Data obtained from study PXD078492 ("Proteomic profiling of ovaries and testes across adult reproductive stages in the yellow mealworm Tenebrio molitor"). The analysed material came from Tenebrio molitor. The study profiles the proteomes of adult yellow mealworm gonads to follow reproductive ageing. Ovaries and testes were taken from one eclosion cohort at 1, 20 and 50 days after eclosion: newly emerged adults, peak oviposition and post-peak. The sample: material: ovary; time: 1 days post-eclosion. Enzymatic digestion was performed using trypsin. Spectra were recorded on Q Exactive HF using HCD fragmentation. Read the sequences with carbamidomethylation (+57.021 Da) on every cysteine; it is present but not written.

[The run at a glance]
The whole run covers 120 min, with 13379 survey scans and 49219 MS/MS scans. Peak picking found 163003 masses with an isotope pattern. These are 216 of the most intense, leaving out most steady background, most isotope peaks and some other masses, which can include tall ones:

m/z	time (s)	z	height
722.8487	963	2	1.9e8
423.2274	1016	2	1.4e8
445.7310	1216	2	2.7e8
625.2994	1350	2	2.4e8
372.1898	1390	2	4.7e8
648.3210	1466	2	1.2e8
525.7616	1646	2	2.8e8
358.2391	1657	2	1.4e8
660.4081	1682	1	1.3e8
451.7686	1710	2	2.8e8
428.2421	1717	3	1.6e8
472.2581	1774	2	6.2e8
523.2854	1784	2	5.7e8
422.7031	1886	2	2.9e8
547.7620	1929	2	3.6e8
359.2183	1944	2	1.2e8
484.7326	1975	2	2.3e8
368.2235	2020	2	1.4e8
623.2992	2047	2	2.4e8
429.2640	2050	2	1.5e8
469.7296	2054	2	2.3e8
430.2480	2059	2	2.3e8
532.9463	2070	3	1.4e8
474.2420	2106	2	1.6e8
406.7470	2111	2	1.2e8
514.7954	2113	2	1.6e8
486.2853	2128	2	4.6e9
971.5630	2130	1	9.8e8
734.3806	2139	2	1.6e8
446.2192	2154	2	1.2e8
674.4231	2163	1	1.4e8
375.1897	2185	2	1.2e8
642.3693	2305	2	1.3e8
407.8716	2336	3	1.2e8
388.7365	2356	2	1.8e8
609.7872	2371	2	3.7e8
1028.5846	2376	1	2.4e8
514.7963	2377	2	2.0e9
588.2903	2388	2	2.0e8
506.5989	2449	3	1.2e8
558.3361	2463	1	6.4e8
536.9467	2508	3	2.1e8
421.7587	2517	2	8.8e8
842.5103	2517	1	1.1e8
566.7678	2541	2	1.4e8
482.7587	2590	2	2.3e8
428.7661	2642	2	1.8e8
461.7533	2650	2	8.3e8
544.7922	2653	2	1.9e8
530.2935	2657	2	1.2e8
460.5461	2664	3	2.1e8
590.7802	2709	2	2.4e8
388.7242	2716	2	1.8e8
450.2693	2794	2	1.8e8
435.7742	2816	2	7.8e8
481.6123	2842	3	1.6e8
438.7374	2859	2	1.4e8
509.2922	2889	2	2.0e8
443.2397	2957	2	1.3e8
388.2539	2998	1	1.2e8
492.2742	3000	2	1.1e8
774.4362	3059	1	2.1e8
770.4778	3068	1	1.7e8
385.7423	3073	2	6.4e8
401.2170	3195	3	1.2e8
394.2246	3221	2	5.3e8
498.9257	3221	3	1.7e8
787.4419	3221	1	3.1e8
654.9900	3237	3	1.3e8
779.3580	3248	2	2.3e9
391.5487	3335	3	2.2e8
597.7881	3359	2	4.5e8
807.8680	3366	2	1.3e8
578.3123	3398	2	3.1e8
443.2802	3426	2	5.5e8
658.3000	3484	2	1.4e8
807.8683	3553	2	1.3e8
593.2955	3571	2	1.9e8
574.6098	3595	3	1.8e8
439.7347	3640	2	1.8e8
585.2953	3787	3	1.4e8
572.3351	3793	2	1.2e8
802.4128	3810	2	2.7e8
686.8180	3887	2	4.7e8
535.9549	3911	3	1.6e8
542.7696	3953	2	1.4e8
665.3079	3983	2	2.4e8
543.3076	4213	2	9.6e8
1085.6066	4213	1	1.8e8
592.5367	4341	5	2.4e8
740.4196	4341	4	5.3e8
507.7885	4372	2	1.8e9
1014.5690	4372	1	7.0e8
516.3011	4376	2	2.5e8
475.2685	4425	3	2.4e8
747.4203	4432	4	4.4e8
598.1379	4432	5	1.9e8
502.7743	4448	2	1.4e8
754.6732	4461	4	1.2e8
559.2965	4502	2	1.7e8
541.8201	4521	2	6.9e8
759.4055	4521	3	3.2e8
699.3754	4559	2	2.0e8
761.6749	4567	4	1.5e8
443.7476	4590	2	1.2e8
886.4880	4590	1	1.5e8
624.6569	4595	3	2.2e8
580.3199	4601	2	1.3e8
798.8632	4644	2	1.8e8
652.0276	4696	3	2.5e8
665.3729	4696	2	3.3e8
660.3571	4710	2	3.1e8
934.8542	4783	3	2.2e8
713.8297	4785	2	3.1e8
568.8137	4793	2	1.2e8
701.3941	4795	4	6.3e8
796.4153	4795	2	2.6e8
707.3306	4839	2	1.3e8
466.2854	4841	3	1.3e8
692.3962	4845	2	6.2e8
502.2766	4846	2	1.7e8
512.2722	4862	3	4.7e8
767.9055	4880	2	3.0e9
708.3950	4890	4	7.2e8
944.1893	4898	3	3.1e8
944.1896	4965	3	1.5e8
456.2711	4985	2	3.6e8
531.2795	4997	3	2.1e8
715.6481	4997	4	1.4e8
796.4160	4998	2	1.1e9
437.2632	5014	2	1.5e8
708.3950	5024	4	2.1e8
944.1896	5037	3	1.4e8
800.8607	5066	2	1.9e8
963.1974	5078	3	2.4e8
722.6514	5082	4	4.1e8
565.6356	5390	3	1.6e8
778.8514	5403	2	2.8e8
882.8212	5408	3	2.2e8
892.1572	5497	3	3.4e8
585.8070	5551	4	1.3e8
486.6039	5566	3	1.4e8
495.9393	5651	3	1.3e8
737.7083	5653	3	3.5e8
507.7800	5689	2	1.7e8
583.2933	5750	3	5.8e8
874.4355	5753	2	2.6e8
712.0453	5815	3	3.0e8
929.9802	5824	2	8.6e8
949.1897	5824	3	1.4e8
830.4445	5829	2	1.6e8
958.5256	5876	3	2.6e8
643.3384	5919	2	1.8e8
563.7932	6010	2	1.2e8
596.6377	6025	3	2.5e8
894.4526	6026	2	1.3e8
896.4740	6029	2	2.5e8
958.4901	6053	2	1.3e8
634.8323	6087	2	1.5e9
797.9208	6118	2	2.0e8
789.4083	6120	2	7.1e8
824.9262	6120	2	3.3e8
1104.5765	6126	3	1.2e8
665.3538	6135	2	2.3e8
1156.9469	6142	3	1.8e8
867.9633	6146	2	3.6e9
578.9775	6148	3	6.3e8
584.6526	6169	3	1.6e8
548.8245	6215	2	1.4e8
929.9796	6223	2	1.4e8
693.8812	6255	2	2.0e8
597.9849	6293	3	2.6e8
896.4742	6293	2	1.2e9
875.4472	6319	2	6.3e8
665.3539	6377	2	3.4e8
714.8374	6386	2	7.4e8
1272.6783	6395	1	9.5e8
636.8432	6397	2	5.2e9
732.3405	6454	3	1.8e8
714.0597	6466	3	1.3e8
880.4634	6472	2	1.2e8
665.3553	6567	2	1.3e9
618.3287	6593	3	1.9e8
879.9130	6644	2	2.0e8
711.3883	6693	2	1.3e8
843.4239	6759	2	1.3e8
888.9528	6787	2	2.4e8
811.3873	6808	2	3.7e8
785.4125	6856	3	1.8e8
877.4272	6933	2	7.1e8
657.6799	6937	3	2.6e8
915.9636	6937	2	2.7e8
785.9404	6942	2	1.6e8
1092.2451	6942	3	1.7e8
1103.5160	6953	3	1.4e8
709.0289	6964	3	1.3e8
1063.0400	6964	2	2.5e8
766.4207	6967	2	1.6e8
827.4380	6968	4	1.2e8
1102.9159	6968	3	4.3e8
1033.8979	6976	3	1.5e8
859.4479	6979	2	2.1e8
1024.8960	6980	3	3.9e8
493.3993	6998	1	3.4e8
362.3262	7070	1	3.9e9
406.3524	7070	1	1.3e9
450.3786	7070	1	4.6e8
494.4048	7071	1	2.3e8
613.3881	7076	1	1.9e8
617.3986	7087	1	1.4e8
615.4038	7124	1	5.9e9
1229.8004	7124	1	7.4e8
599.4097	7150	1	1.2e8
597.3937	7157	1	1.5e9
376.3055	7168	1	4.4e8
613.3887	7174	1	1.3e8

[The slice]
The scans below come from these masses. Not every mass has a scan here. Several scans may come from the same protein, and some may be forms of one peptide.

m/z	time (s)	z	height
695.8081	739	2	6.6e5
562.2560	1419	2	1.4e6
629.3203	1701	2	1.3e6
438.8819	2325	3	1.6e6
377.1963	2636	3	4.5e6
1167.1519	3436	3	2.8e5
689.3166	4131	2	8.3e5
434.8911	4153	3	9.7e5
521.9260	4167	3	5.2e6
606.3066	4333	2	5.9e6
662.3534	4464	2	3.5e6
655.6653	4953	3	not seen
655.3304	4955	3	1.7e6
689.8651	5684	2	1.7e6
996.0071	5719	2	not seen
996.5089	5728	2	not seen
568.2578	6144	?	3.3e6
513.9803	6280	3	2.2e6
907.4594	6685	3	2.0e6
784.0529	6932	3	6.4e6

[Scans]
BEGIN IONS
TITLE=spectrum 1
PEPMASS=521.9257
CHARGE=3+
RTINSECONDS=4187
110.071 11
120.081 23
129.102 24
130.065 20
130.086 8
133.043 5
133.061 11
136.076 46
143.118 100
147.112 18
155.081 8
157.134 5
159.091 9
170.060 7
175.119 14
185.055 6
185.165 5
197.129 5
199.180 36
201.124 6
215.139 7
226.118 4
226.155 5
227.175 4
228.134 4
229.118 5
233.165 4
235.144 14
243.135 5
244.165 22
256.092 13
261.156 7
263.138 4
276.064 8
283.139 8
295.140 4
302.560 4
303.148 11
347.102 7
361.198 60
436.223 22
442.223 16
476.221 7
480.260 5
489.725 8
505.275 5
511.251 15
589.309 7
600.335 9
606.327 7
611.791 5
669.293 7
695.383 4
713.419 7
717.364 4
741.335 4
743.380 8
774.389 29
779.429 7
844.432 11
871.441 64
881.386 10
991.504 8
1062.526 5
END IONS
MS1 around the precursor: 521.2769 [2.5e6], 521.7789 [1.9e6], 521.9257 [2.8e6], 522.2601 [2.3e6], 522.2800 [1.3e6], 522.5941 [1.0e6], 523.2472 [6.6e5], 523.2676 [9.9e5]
Fragment ions: 147.112 y1, 244.165 y2, 505.275 y4, 606.327 y5, 743.380 y6, 844.432 y7, 991.504 y8, 1062.526 y9, 611.791 y10++, 669.293 y11++, 227.175 b2, 129.102 y1-H2O, 130.086 y1-NH3, 226.155 y2-H2O, 589.309 y5-NH3, 199.180 a2, 347.102 int(DCA), 110.071 imm(H), 120.081 imm(F), 133.043 imm(C(cam))
Call: IIDCAFTHTFNPK
ID confidence: near certain

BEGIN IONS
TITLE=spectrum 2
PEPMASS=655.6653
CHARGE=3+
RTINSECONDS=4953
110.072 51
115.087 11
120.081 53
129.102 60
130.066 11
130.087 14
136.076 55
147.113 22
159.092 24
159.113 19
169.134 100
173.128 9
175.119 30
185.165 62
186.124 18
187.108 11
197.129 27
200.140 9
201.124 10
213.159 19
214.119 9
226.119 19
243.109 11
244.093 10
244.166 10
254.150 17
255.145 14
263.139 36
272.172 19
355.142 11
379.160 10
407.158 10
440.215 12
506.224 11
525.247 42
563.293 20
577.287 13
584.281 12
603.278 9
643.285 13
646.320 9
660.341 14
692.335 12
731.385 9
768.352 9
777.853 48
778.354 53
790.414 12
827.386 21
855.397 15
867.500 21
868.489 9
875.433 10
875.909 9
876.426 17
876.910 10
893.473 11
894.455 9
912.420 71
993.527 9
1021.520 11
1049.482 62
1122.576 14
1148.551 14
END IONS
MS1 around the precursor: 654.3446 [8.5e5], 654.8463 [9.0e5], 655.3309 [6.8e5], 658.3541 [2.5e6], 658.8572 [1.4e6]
Fragment ions: 175.119 y1, 272.172 y2, 563.293 y5, 692.335 y6, 855.397 y7, 912.420 y8, 1049.482 y9, 525.247 y9++, 1148.551 y10, 777.853 y14++, 827.386 y15++, 875.909 y16++, 584.281 y16+++, 213.159 b2, 255.145 y2-NH3, 185.165 a2, 169.134 int(VP-CO), 197.129 int(VP), 226.119 int(GAP), 244.093 int(GAD), 254.150 int(PVG), 263.139 int(YV), 407.158 int(GADY), 440.215 int(PVGAD), 603.278 int(PVGADY), 110.072 imm(H), 136.076 imm(Y), 778.354 y14++ 13C
Call: LVPVGADYVHGYEYGAPR selected as M+2
ID confidence: near certain

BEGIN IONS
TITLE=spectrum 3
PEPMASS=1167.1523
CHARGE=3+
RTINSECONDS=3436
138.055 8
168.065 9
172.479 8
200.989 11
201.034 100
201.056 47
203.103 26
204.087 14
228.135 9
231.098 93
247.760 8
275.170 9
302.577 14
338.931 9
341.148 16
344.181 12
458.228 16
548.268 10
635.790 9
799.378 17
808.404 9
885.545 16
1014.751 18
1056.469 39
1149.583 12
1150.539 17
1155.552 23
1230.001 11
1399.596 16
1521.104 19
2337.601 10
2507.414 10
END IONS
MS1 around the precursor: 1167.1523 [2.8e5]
Fragment ions: 275.170 y3, 548.268 y6, 799.378 y8, 1056.469 y11, 1155.552 y12, 635.790 y13++, 1399.596 y14, 1521.104 y28++, 231.098 b2, 344.181 b3, 458.228 b4, 203.103 a2, 228.135 int(IN), 341.148 int(PQD)
Call: TEINPQDNEDENENENDVEDVGAENHSGEAGK selected as M+1
ID confidence: very likely

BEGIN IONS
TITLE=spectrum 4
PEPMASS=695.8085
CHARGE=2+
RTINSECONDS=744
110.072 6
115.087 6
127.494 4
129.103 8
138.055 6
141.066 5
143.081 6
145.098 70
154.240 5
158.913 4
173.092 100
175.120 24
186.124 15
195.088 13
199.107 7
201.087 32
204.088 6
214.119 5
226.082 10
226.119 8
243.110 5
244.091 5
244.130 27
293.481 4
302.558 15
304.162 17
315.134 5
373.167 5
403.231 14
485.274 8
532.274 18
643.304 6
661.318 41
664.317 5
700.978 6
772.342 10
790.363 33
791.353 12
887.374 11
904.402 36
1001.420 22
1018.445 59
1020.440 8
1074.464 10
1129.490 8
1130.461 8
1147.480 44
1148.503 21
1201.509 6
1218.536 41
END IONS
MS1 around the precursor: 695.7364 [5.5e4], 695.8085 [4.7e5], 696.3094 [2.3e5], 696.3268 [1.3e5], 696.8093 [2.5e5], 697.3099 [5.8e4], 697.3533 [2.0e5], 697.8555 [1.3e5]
Fragment ions: 175.120 y1, 304.162 y2, 403.231 y3, 532.274 y4, 661.318 y5, 790.363 y6, 904.402 y7, 1018.445 y8, 1147.480 y9, 1218.536 y10, 173.092 b2, 244.130 b3, 643.304 y5-H2O, 772.342 y6-H2O, 887.374 y7-NH3, 1001.420 y8-NH3, 1130.461 y9-NH3, 1201.509 y10-NH3, 226.119 b3-H2O, 145.098 a2, 115.087 int(AA-CO), 143.081 int(AA), 201.087 int(AE), 226.082 int(EN-H2O), 244.091 int(EN)
Call: TAAENNEEEVER
ID confidence: near certain

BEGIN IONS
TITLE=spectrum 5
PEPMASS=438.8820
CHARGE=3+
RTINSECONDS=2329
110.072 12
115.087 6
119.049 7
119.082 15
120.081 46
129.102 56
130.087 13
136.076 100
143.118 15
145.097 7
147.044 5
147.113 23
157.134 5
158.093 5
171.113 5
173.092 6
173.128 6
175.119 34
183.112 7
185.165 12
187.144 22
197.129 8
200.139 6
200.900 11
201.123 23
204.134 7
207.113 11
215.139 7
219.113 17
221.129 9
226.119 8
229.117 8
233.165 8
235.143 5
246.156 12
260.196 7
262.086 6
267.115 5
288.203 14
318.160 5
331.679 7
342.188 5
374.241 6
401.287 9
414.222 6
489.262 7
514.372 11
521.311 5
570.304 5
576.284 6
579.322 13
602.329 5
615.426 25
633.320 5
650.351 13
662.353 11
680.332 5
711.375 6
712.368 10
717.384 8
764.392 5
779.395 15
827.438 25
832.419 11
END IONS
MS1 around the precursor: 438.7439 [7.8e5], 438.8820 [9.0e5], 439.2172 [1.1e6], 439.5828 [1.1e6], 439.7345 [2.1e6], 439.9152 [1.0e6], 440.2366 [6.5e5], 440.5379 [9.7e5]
Fragment ions: 147.113 y1, 260.196 y2, 374.241 y3, 489.262 y4, 576.284 y9++, 129.102 y1-H2O, 130.087 y1-NH3, 318.160 y5-NH3++, 136.076 imm(Y)
Call: YDREVYDNLK
ID confidence: very likely
Alternative assignments: YATFDGDKEIR (long shot)
More than one peptide fits the precursor and some of the fragments.

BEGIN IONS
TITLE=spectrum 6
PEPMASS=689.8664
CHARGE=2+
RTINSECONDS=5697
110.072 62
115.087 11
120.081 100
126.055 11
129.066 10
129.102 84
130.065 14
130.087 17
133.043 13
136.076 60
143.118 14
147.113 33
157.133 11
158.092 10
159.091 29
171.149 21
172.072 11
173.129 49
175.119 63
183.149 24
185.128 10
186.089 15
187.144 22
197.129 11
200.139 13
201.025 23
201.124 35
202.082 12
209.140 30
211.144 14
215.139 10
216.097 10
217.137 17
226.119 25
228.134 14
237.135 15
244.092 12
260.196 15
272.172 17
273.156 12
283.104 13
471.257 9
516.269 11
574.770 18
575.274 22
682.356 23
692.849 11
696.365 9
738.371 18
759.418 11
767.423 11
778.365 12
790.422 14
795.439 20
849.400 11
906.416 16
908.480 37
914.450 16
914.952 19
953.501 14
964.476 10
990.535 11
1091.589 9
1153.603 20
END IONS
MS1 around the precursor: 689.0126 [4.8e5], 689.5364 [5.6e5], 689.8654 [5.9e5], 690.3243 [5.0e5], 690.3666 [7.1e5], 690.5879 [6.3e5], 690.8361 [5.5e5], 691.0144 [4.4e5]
Fragment ions: 147.113 y1, 260.196 y2, 738.371 y6, 908.480 y8, 201.124 b2, 471.257 b5, 129.102 y1-H2O, 130.087 y1-NH3, 173.129 a2, 120.081 imm(F)
Call: SLGNVGIFSEDIK
ID confidence: very likely

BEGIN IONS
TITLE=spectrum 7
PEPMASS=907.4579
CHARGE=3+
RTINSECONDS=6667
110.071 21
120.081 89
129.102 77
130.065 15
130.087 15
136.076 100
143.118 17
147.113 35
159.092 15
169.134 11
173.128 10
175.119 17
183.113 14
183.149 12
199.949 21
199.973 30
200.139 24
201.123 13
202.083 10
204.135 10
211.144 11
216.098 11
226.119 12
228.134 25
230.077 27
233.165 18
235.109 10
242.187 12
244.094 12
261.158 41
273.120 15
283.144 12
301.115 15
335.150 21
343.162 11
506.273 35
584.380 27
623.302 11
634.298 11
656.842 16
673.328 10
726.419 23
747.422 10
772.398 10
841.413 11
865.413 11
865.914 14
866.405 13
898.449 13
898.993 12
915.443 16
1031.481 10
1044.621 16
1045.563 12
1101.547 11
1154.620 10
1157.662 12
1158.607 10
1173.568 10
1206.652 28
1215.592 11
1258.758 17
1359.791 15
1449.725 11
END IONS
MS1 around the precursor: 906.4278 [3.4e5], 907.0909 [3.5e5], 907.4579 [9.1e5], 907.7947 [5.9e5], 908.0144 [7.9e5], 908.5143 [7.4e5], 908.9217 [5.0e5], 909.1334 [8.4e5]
Fragment ions: 147.113 y1, 204.135 y2, 261.158 y3, 584.380 y6, 1206.652 y11, 1449.725 y13, 230.077 b2, 1173.568 b22++, 129.102 y1-H2O, 130.087 y1-NH3, 202.083 a2, 216.098 int(TGG), 228.134 int(LGG), 244.094 int(GGE), 273.120 int(NTG), 301.115 int(GGGE), 120.081 imm(F), 136.076 imm(Y)
Call: DNTGGGEGIEVLKNEPFTNYPLLGGK selected as M+1
ID confidence: very likely

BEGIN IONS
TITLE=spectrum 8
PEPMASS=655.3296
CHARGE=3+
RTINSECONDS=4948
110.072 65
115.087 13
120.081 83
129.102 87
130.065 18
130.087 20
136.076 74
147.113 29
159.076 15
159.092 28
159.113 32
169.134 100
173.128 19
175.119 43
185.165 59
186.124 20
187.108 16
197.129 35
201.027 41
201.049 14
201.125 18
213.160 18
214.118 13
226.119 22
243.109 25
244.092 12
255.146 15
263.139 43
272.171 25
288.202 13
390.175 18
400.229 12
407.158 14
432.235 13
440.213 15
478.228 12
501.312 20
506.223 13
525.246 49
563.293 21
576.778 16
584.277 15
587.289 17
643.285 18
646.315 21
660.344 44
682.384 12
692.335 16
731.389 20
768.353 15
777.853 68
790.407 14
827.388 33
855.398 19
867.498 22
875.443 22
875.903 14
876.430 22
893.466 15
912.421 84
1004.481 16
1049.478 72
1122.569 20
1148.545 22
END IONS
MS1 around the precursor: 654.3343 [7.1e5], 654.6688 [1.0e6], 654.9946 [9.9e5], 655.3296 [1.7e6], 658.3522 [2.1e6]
Fragment ions: 175.119 y1, 272.171 y2, 400.229 y4, 563.293 y5, 692.335 y6, 855.398 y7, 912.421 y8, 1049.478 y9, 525.246 y9++, 1148.545 y10, 777.853 y14++, 827.388 y15++, 875.903 y16++, 584.277 y16+++, 213.160 b2, 255.146 y2-NH3, 185.165 a2, 226.119 int(GAP), 244.092 int(GAD), 407.158 int(GADY), 440.213 int(PVGAD), 110.072 imm(H), 136.076 imm(Y)
Call: LVPVGADYVHGYEYGAPR selected as M+1
ID confidence: near certain

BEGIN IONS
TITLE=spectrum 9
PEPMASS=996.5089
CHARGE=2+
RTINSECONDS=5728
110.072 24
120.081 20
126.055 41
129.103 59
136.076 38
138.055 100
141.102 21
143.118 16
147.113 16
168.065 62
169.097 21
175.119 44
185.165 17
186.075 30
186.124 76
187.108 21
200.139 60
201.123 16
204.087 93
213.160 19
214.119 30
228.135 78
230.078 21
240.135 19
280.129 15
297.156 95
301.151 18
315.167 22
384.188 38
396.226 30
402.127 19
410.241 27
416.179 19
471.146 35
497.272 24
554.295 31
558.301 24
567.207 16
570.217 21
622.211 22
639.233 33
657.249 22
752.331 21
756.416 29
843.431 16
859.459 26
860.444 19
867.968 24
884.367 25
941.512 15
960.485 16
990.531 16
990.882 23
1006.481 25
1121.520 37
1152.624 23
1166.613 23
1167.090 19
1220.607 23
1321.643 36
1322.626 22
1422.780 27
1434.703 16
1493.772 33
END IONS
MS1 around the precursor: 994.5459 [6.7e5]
Fragment ions: 175.119 y1, 843.431 y7, 1006.481 y8, 1121.520 y9, 1220.607 y10, 1321.643 y11, 1434.703 y12, 213.160 b2, 185.165 a2, 136.076 imm(Y)
Call: LVDTQLTVDYSPNLEQR selected as M+1
ID confidence: very likely

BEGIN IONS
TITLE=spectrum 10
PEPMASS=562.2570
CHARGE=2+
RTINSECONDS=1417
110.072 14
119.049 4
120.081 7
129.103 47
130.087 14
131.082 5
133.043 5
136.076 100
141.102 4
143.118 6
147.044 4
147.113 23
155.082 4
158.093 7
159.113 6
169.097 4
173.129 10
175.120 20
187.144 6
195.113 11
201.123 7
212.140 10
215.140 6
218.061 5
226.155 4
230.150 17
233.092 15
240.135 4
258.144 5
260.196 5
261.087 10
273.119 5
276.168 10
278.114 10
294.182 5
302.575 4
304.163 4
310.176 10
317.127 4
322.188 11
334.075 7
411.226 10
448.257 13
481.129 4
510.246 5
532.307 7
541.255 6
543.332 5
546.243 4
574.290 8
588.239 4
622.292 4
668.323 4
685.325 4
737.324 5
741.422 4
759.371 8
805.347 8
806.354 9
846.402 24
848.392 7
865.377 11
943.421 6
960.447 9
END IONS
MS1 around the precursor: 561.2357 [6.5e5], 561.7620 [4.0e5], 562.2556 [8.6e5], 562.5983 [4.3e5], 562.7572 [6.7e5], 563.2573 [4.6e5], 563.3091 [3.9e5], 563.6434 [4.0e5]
Fragment ions: 147.113 y1, 310.176 y2, 411.226 y3, 574.290 y4, 759.371 y6, 846.402 y7, 960.447 y8, 278.114 b2, 129.103 y1-H2O, 130.087 y1-NH3, 685.325 y5-NH3, 943.421 y8-NH3, 261.087 b2-NH3, 273.119 int(SGQ), 136.076 imm(Y)
Call: YNSGQYTYK
ID confidence: near certain

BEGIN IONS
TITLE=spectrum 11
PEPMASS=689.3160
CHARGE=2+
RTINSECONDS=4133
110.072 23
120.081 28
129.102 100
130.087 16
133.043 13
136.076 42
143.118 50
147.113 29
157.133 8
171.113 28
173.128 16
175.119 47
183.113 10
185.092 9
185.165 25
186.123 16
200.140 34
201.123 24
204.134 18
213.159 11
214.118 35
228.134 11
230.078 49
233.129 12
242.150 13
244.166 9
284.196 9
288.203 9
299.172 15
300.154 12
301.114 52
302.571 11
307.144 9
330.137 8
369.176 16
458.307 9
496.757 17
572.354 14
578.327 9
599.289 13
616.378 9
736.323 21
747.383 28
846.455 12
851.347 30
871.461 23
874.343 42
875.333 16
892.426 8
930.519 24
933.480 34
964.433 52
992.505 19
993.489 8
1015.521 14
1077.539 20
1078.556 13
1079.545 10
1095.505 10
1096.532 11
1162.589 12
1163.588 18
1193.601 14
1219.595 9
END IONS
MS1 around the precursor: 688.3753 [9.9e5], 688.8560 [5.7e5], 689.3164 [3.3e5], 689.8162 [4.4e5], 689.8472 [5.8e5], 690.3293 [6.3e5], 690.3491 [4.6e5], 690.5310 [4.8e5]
Fragment ions: 175.119 y1, 288.203 y2, 736.323 y5, 851.347 y6, 964.433 y7, 230.078 b2, 301.114 b3, 299.172 int(NAI), 133.043 imm(C(cam))
Call: DNAILDCQCLR
ID confidence: near certain

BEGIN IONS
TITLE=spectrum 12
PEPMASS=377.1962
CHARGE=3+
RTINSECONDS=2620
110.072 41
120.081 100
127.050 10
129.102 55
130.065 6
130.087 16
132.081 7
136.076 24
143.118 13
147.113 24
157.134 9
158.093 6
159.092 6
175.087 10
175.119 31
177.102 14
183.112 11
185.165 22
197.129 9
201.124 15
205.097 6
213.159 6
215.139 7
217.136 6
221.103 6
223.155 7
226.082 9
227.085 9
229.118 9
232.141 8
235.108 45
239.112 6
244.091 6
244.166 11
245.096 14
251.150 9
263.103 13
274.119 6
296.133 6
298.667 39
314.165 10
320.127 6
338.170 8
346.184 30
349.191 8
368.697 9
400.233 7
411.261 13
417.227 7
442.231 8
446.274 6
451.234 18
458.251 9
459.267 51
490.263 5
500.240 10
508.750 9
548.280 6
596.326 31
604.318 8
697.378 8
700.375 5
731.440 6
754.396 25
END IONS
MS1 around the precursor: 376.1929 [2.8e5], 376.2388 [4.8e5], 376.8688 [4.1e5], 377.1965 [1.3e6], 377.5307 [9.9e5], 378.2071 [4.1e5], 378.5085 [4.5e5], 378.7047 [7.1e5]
Fragment ions: 175.119 y1, 232.141 y2, 346.184 y3, 459.267 y4, 596.326 y5, 298.667 y5++, 697.378 y6, 349.191 y6++, 754.396 y7, 451.234 y8++, 508.750 y9++, 229.118 b2, 158.093 y1-NH3, 368.697 y7-H2O++, 442.231 y8-H2O++, 500.240 y9-NH3++, 201.124 a2, 177.102 int(FG-CO), 205.097 int(FG), 221.103 int(TH-H2O), 223.155 int(HI-CO), 235.108 int(DF-CO), 239.112 int(TH), 251.150 int(HI), 263.103 int(DF), 296.133 int(GTH), 110.072 imm(H), 120.081 imm(F)
Call: IDFGTHINGR
ID confidence: near certain

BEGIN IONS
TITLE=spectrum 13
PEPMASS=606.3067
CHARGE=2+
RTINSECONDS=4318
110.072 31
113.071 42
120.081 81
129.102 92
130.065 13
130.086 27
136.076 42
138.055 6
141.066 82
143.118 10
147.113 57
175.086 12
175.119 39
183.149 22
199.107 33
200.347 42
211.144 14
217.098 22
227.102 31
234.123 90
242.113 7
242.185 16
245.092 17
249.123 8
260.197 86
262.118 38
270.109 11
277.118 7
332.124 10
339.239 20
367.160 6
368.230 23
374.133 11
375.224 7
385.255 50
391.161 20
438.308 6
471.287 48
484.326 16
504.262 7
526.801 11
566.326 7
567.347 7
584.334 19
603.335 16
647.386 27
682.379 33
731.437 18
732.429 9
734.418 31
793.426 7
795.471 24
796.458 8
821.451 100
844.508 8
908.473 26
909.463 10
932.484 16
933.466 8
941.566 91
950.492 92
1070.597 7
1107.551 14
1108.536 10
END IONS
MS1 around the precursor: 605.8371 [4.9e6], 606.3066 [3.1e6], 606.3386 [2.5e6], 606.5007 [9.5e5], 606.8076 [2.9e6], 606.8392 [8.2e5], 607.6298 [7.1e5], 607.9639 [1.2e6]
Fragment ions: 175.119 y1, 385.255 y3, 484.326 y4, 647.386 y5, 734.418 y6, 821.451 y7, 950.492 y8, 262.118 b2, 391.161 b3, 368.230 y3-NH3, 932.484 y8-H2O, 933.466 y8-NH3, 245.092 b2-NH3, 374.133 b3-NH3, 234.123 a2, 120.081 imm(F), 136.076 imm(Y)
Call: NFESSYVPLR
ID confidence: near certain

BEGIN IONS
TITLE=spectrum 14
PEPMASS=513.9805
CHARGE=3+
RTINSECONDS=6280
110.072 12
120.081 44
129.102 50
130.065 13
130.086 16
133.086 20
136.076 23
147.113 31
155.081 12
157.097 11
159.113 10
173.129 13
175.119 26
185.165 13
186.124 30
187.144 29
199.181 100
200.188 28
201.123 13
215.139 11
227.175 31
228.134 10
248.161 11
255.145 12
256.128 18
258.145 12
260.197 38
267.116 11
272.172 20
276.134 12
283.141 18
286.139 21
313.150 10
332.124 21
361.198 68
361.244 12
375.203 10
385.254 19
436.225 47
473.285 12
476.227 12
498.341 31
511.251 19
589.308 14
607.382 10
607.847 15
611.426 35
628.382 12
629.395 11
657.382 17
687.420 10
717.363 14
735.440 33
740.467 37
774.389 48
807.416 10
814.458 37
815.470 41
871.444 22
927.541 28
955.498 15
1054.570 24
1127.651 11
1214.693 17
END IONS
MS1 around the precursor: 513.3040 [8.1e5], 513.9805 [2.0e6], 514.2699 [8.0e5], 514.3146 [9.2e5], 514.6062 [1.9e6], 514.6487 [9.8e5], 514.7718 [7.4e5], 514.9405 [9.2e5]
Fragment ions: 147.113 y1, 260.197 y2, 628.382 y5, 814.458 y6, 927.541 y7, 1127.651 y9, 1214.693 y10, 607.847 y10++, 657.382 y11++, 227.175 b2, 129.102 y1-H2O, 130.086 y1-NH3, 199.181 a2
Call: LIVSSLLWRPDLK
ID confidence: near certain
Likely also present: DGLELLLPR [z=2] - 175.119 y1, 272.172 y2, 286.139 b3, 385.254 y3, 498.341 y4, 611.426 y5, 740.467 y6

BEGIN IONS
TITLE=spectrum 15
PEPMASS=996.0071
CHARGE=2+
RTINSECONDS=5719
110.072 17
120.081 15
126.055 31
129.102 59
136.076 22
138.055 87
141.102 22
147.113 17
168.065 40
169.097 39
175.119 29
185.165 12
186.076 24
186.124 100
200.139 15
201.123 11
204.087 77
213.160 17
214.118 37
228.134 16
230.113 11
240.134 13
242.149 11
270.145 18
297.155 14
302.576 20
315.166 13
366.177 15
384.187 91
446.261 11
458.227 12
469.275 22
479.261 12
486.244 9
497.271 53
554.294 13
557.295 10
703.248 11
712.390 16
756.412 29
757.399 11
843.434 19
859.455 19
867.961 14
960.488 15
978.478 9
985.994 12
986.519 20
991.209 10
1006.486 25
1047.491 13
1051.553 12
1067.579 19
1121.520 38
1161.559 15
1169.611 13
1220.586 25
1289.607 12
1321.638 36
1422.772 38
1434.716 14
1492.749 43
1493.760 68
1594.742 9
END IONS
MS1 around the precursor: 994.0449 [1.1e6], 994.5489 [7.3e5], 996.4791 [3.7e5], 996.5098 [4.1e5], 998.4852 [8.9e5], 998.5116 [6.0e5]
Fragment ions: 175.119 y1, 756.412 y6, 843.434 y7, 1006.486 y8, 1121.520 y9, 1220.586 y10, 1321.638 y11, 1434.716 y12, 213.160 b2, 557.295 b5, 185.165 a2, 136.076 imm(Y)
Call: LVDTQLTVDYSPNLEQR
ID confidence: near certain

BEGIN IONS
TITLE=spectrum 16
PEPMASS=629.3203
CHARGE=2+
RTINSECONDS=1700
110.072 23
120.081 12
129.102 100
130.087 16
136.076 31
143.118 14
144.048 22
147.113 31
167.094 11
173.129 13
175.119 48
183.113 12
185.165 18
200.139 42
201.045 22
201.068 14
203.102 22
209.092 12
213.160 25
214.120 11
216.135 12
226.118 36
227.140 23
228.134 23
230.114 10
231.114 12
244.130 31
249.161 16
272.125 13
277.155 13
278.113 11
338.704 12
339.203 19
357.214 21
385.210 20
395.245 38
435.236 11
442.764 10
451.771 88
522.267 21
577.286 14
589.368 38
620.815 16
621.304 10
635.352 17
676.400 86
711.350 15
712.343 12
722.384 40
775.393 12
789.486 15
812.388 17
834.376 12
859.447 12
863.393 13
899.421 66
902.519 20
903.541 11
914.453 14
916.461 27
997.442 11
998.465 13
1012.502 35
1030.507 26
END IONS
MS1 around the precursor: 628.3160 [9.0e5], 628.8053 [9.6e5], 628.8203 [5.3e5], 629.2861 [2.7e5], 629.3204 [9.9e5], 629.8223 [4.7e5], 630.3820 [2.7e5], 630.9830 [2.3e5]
Fragment ions: 175.119 y1, 435.236 y3, 522.267 y4, 635.352 y5, 722.384 y6, 859.447 y7, 916.461 y8, 1030.507 y9, 228.134 b2, 1012.502 y9-H2O, 200.139 a2, 385.210 int(SISP), 110.072 imm(H), 136.076 imm(Y)
Call: NLNGHSISPYR
ID confidence: near certain

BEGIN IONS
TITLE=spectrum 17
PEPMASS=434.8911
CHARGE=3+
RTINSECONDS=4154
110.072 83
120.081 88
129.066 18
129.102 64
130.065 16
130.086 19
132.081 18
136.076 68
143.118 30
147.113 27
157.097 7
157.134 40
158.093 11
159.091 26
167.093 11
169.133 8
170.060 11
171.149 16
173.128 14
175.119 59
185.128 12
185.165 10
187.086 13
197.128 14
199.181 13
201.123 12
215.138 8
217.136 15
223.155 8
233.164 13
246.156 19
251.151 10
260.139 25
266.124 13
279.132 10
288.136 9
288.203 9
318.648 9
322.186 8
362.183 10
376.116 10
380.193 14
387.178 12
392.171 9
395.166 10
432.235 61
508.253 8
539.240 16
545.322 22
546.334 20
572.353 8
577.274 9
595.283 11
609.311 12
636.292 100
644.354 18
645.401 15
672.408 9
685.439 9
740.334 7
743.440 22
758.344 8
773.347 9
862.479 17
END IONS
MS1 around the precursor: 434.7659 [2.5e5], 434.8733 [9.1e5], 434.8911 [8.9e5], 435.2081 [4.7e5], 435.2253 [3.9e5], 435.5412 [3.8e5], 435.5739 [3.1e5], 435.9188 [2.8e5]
Fragment ions: 175.119 y1, 246.156 y2, 432.235 y3, 545.322 y4, 129.066 b2, 266.124 b3, 395.166 b4, 508.253 b5, 595.283 b6, 758.344 b7, 158.093 y1-NH3, 577.274 b6-H2O, 740.334 b7-H2O, 362.183 int(HEL-H2O), 380.193 int(HEL), 110.072 imm(H), 136.076 imm(Y), 159.091 imm(W)
Call: AGHELSYLWAR
ID confidence: near certain

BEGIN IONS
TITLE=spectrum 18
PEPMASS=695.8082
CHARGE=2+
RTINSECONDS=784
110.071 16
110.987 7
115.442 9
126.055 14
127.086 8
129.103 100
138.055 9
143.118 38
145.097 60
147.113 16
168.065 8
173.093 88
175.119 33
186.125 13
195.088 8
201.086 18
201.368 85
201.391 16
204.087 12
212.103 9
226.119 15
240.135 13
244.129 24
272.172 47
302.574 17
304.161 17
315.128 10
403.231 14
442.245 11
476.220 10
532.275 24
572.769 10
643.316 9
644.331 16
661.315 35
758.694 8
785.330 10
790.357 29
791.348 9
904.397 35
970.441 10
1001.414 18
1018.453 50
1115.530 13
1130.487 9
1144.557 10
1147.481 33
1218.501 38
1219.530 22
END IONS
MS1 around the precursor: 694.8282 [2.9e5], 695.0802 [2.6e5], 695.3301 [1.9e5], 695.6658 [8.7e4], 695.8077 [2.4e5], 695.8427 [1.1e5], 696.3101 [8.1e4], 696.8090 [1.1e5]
Same precursor as scan 4. Shared peaks include scan 4's y2, y3, y4, y5, y6, y7, y8 and y9.
Fragment ions: 175.119 y1, 304.161 y2, 403.231 y3, 532.275 y4, 661.315 y5, 790.357 y6, 904.397 y7, 1018.453 y8, 1147.481 y9, 173.093 b2, 244.129 b3, 1001.414 y8-NH3, 226.119 b3-H2O, 145.097 a2, 201.086 int(AE), 315.128 int(AEN)
Call: TAAENNEEEVER
ID confidence: near certain

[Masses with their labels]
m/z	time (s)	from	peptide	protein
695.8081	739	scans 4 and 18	TAAENNEEEVER	Methionine aminopeptidase 2 (A0A8J6LCA8)
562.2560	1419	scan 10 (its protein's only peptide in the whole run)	YNSGQYTYK	Rieske domain-containing protein (A0A8J6HLF7) (rests on one peptide)
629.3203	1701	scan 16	NLNGHSISPYR	Methionine aminopeptidase 2 (A0A8J6LCA8)
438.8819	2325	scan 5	YDREVYDNLK	Large ribosomal subunit protein uL16 (A0A8J6LBK8)
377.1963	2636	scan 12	IDFGTHINGR	Methionine aminopeptidase 2 (A0A8J6LCA8)
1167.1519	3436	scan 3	TEINPQDNEDENENENDVEDVGAENHSGEAGK selected as M+1	Methionine aminopeptidase 2 (A0A8J6LCA8)
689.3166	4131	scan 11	DNAILDCQCLR	Apolipophorin (A0A8J6HTA6)
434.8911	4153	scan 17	AGHELSYLWAR	Apolipophorin (A0A8J6HTA6)
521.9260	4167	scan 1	IIDCAFTHTFNPK	Methionine aminopeptidase 2 (A0A8J6LCA8)
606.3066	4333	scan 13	NFESSYVPLR	Methionine aminopeptidase 2 (A0A8J6LCA8)
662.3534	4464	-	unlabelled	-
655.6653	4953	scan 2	LVPVGADYVHGYEYGAPR selected as M+2	Apolipophorin (A0A8J6HTA6)
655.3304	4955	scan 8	LVPVGADYVHGYEYGAPR selected as M+1	Apolipophorin (A0A8J6HTA6)
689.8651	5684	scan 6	SLGNVGIFSEDIK	Apolipophorin (A0A8J6HTA6)
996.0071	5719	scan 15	LVDTQLTVDYSPNLEQR	Apolipophorin (A0A8J6HTA6)
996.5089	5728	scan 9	LVDTQLTVDYSPNLEQR selected as M+1	Apolipophorin (A0A8J6HTA6)
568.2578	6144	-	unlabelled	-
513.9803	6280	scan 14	LIVSSLLWRPDLK	Apolipophorin (A0A8J6HTA6)
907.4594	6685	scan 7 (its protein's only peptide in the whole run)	DNTGGGEGIEVLKNEPFTNYPLLGGK selected as M+1	Rieske domain-containing protein (A0A8J6HLF7) (rests on one peptide)
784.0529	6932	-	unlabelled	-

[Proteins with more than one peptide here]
- Scans 1, 3, 4, 12, 13, 16 and 18: 6 peptides of Methionine aminopeptidase 2 (GEV33_007517, A0A8J6LCA8). These scans cover residues 6-37, 48-59, 233-255, 310-320 and 369-378 of its 461 residues.
- Scans 2, 6, 8, 9, 11, 14, 15 and 17: 6 peptides of Apolipophorin (GEV33_002527, A0A8J6HTA6). These scans cover residues 128-140, 2455-2465, 2546-2563, 2743-2759, 2842-2852 and 2939-2951 of its 4305 residues.
- Scans 7 and 10: 2 peptides of Rieske domain-containing protein (GEV33_006244, A0A8J6HLF7). These scans cover residues 20-54 of its 1128 residues.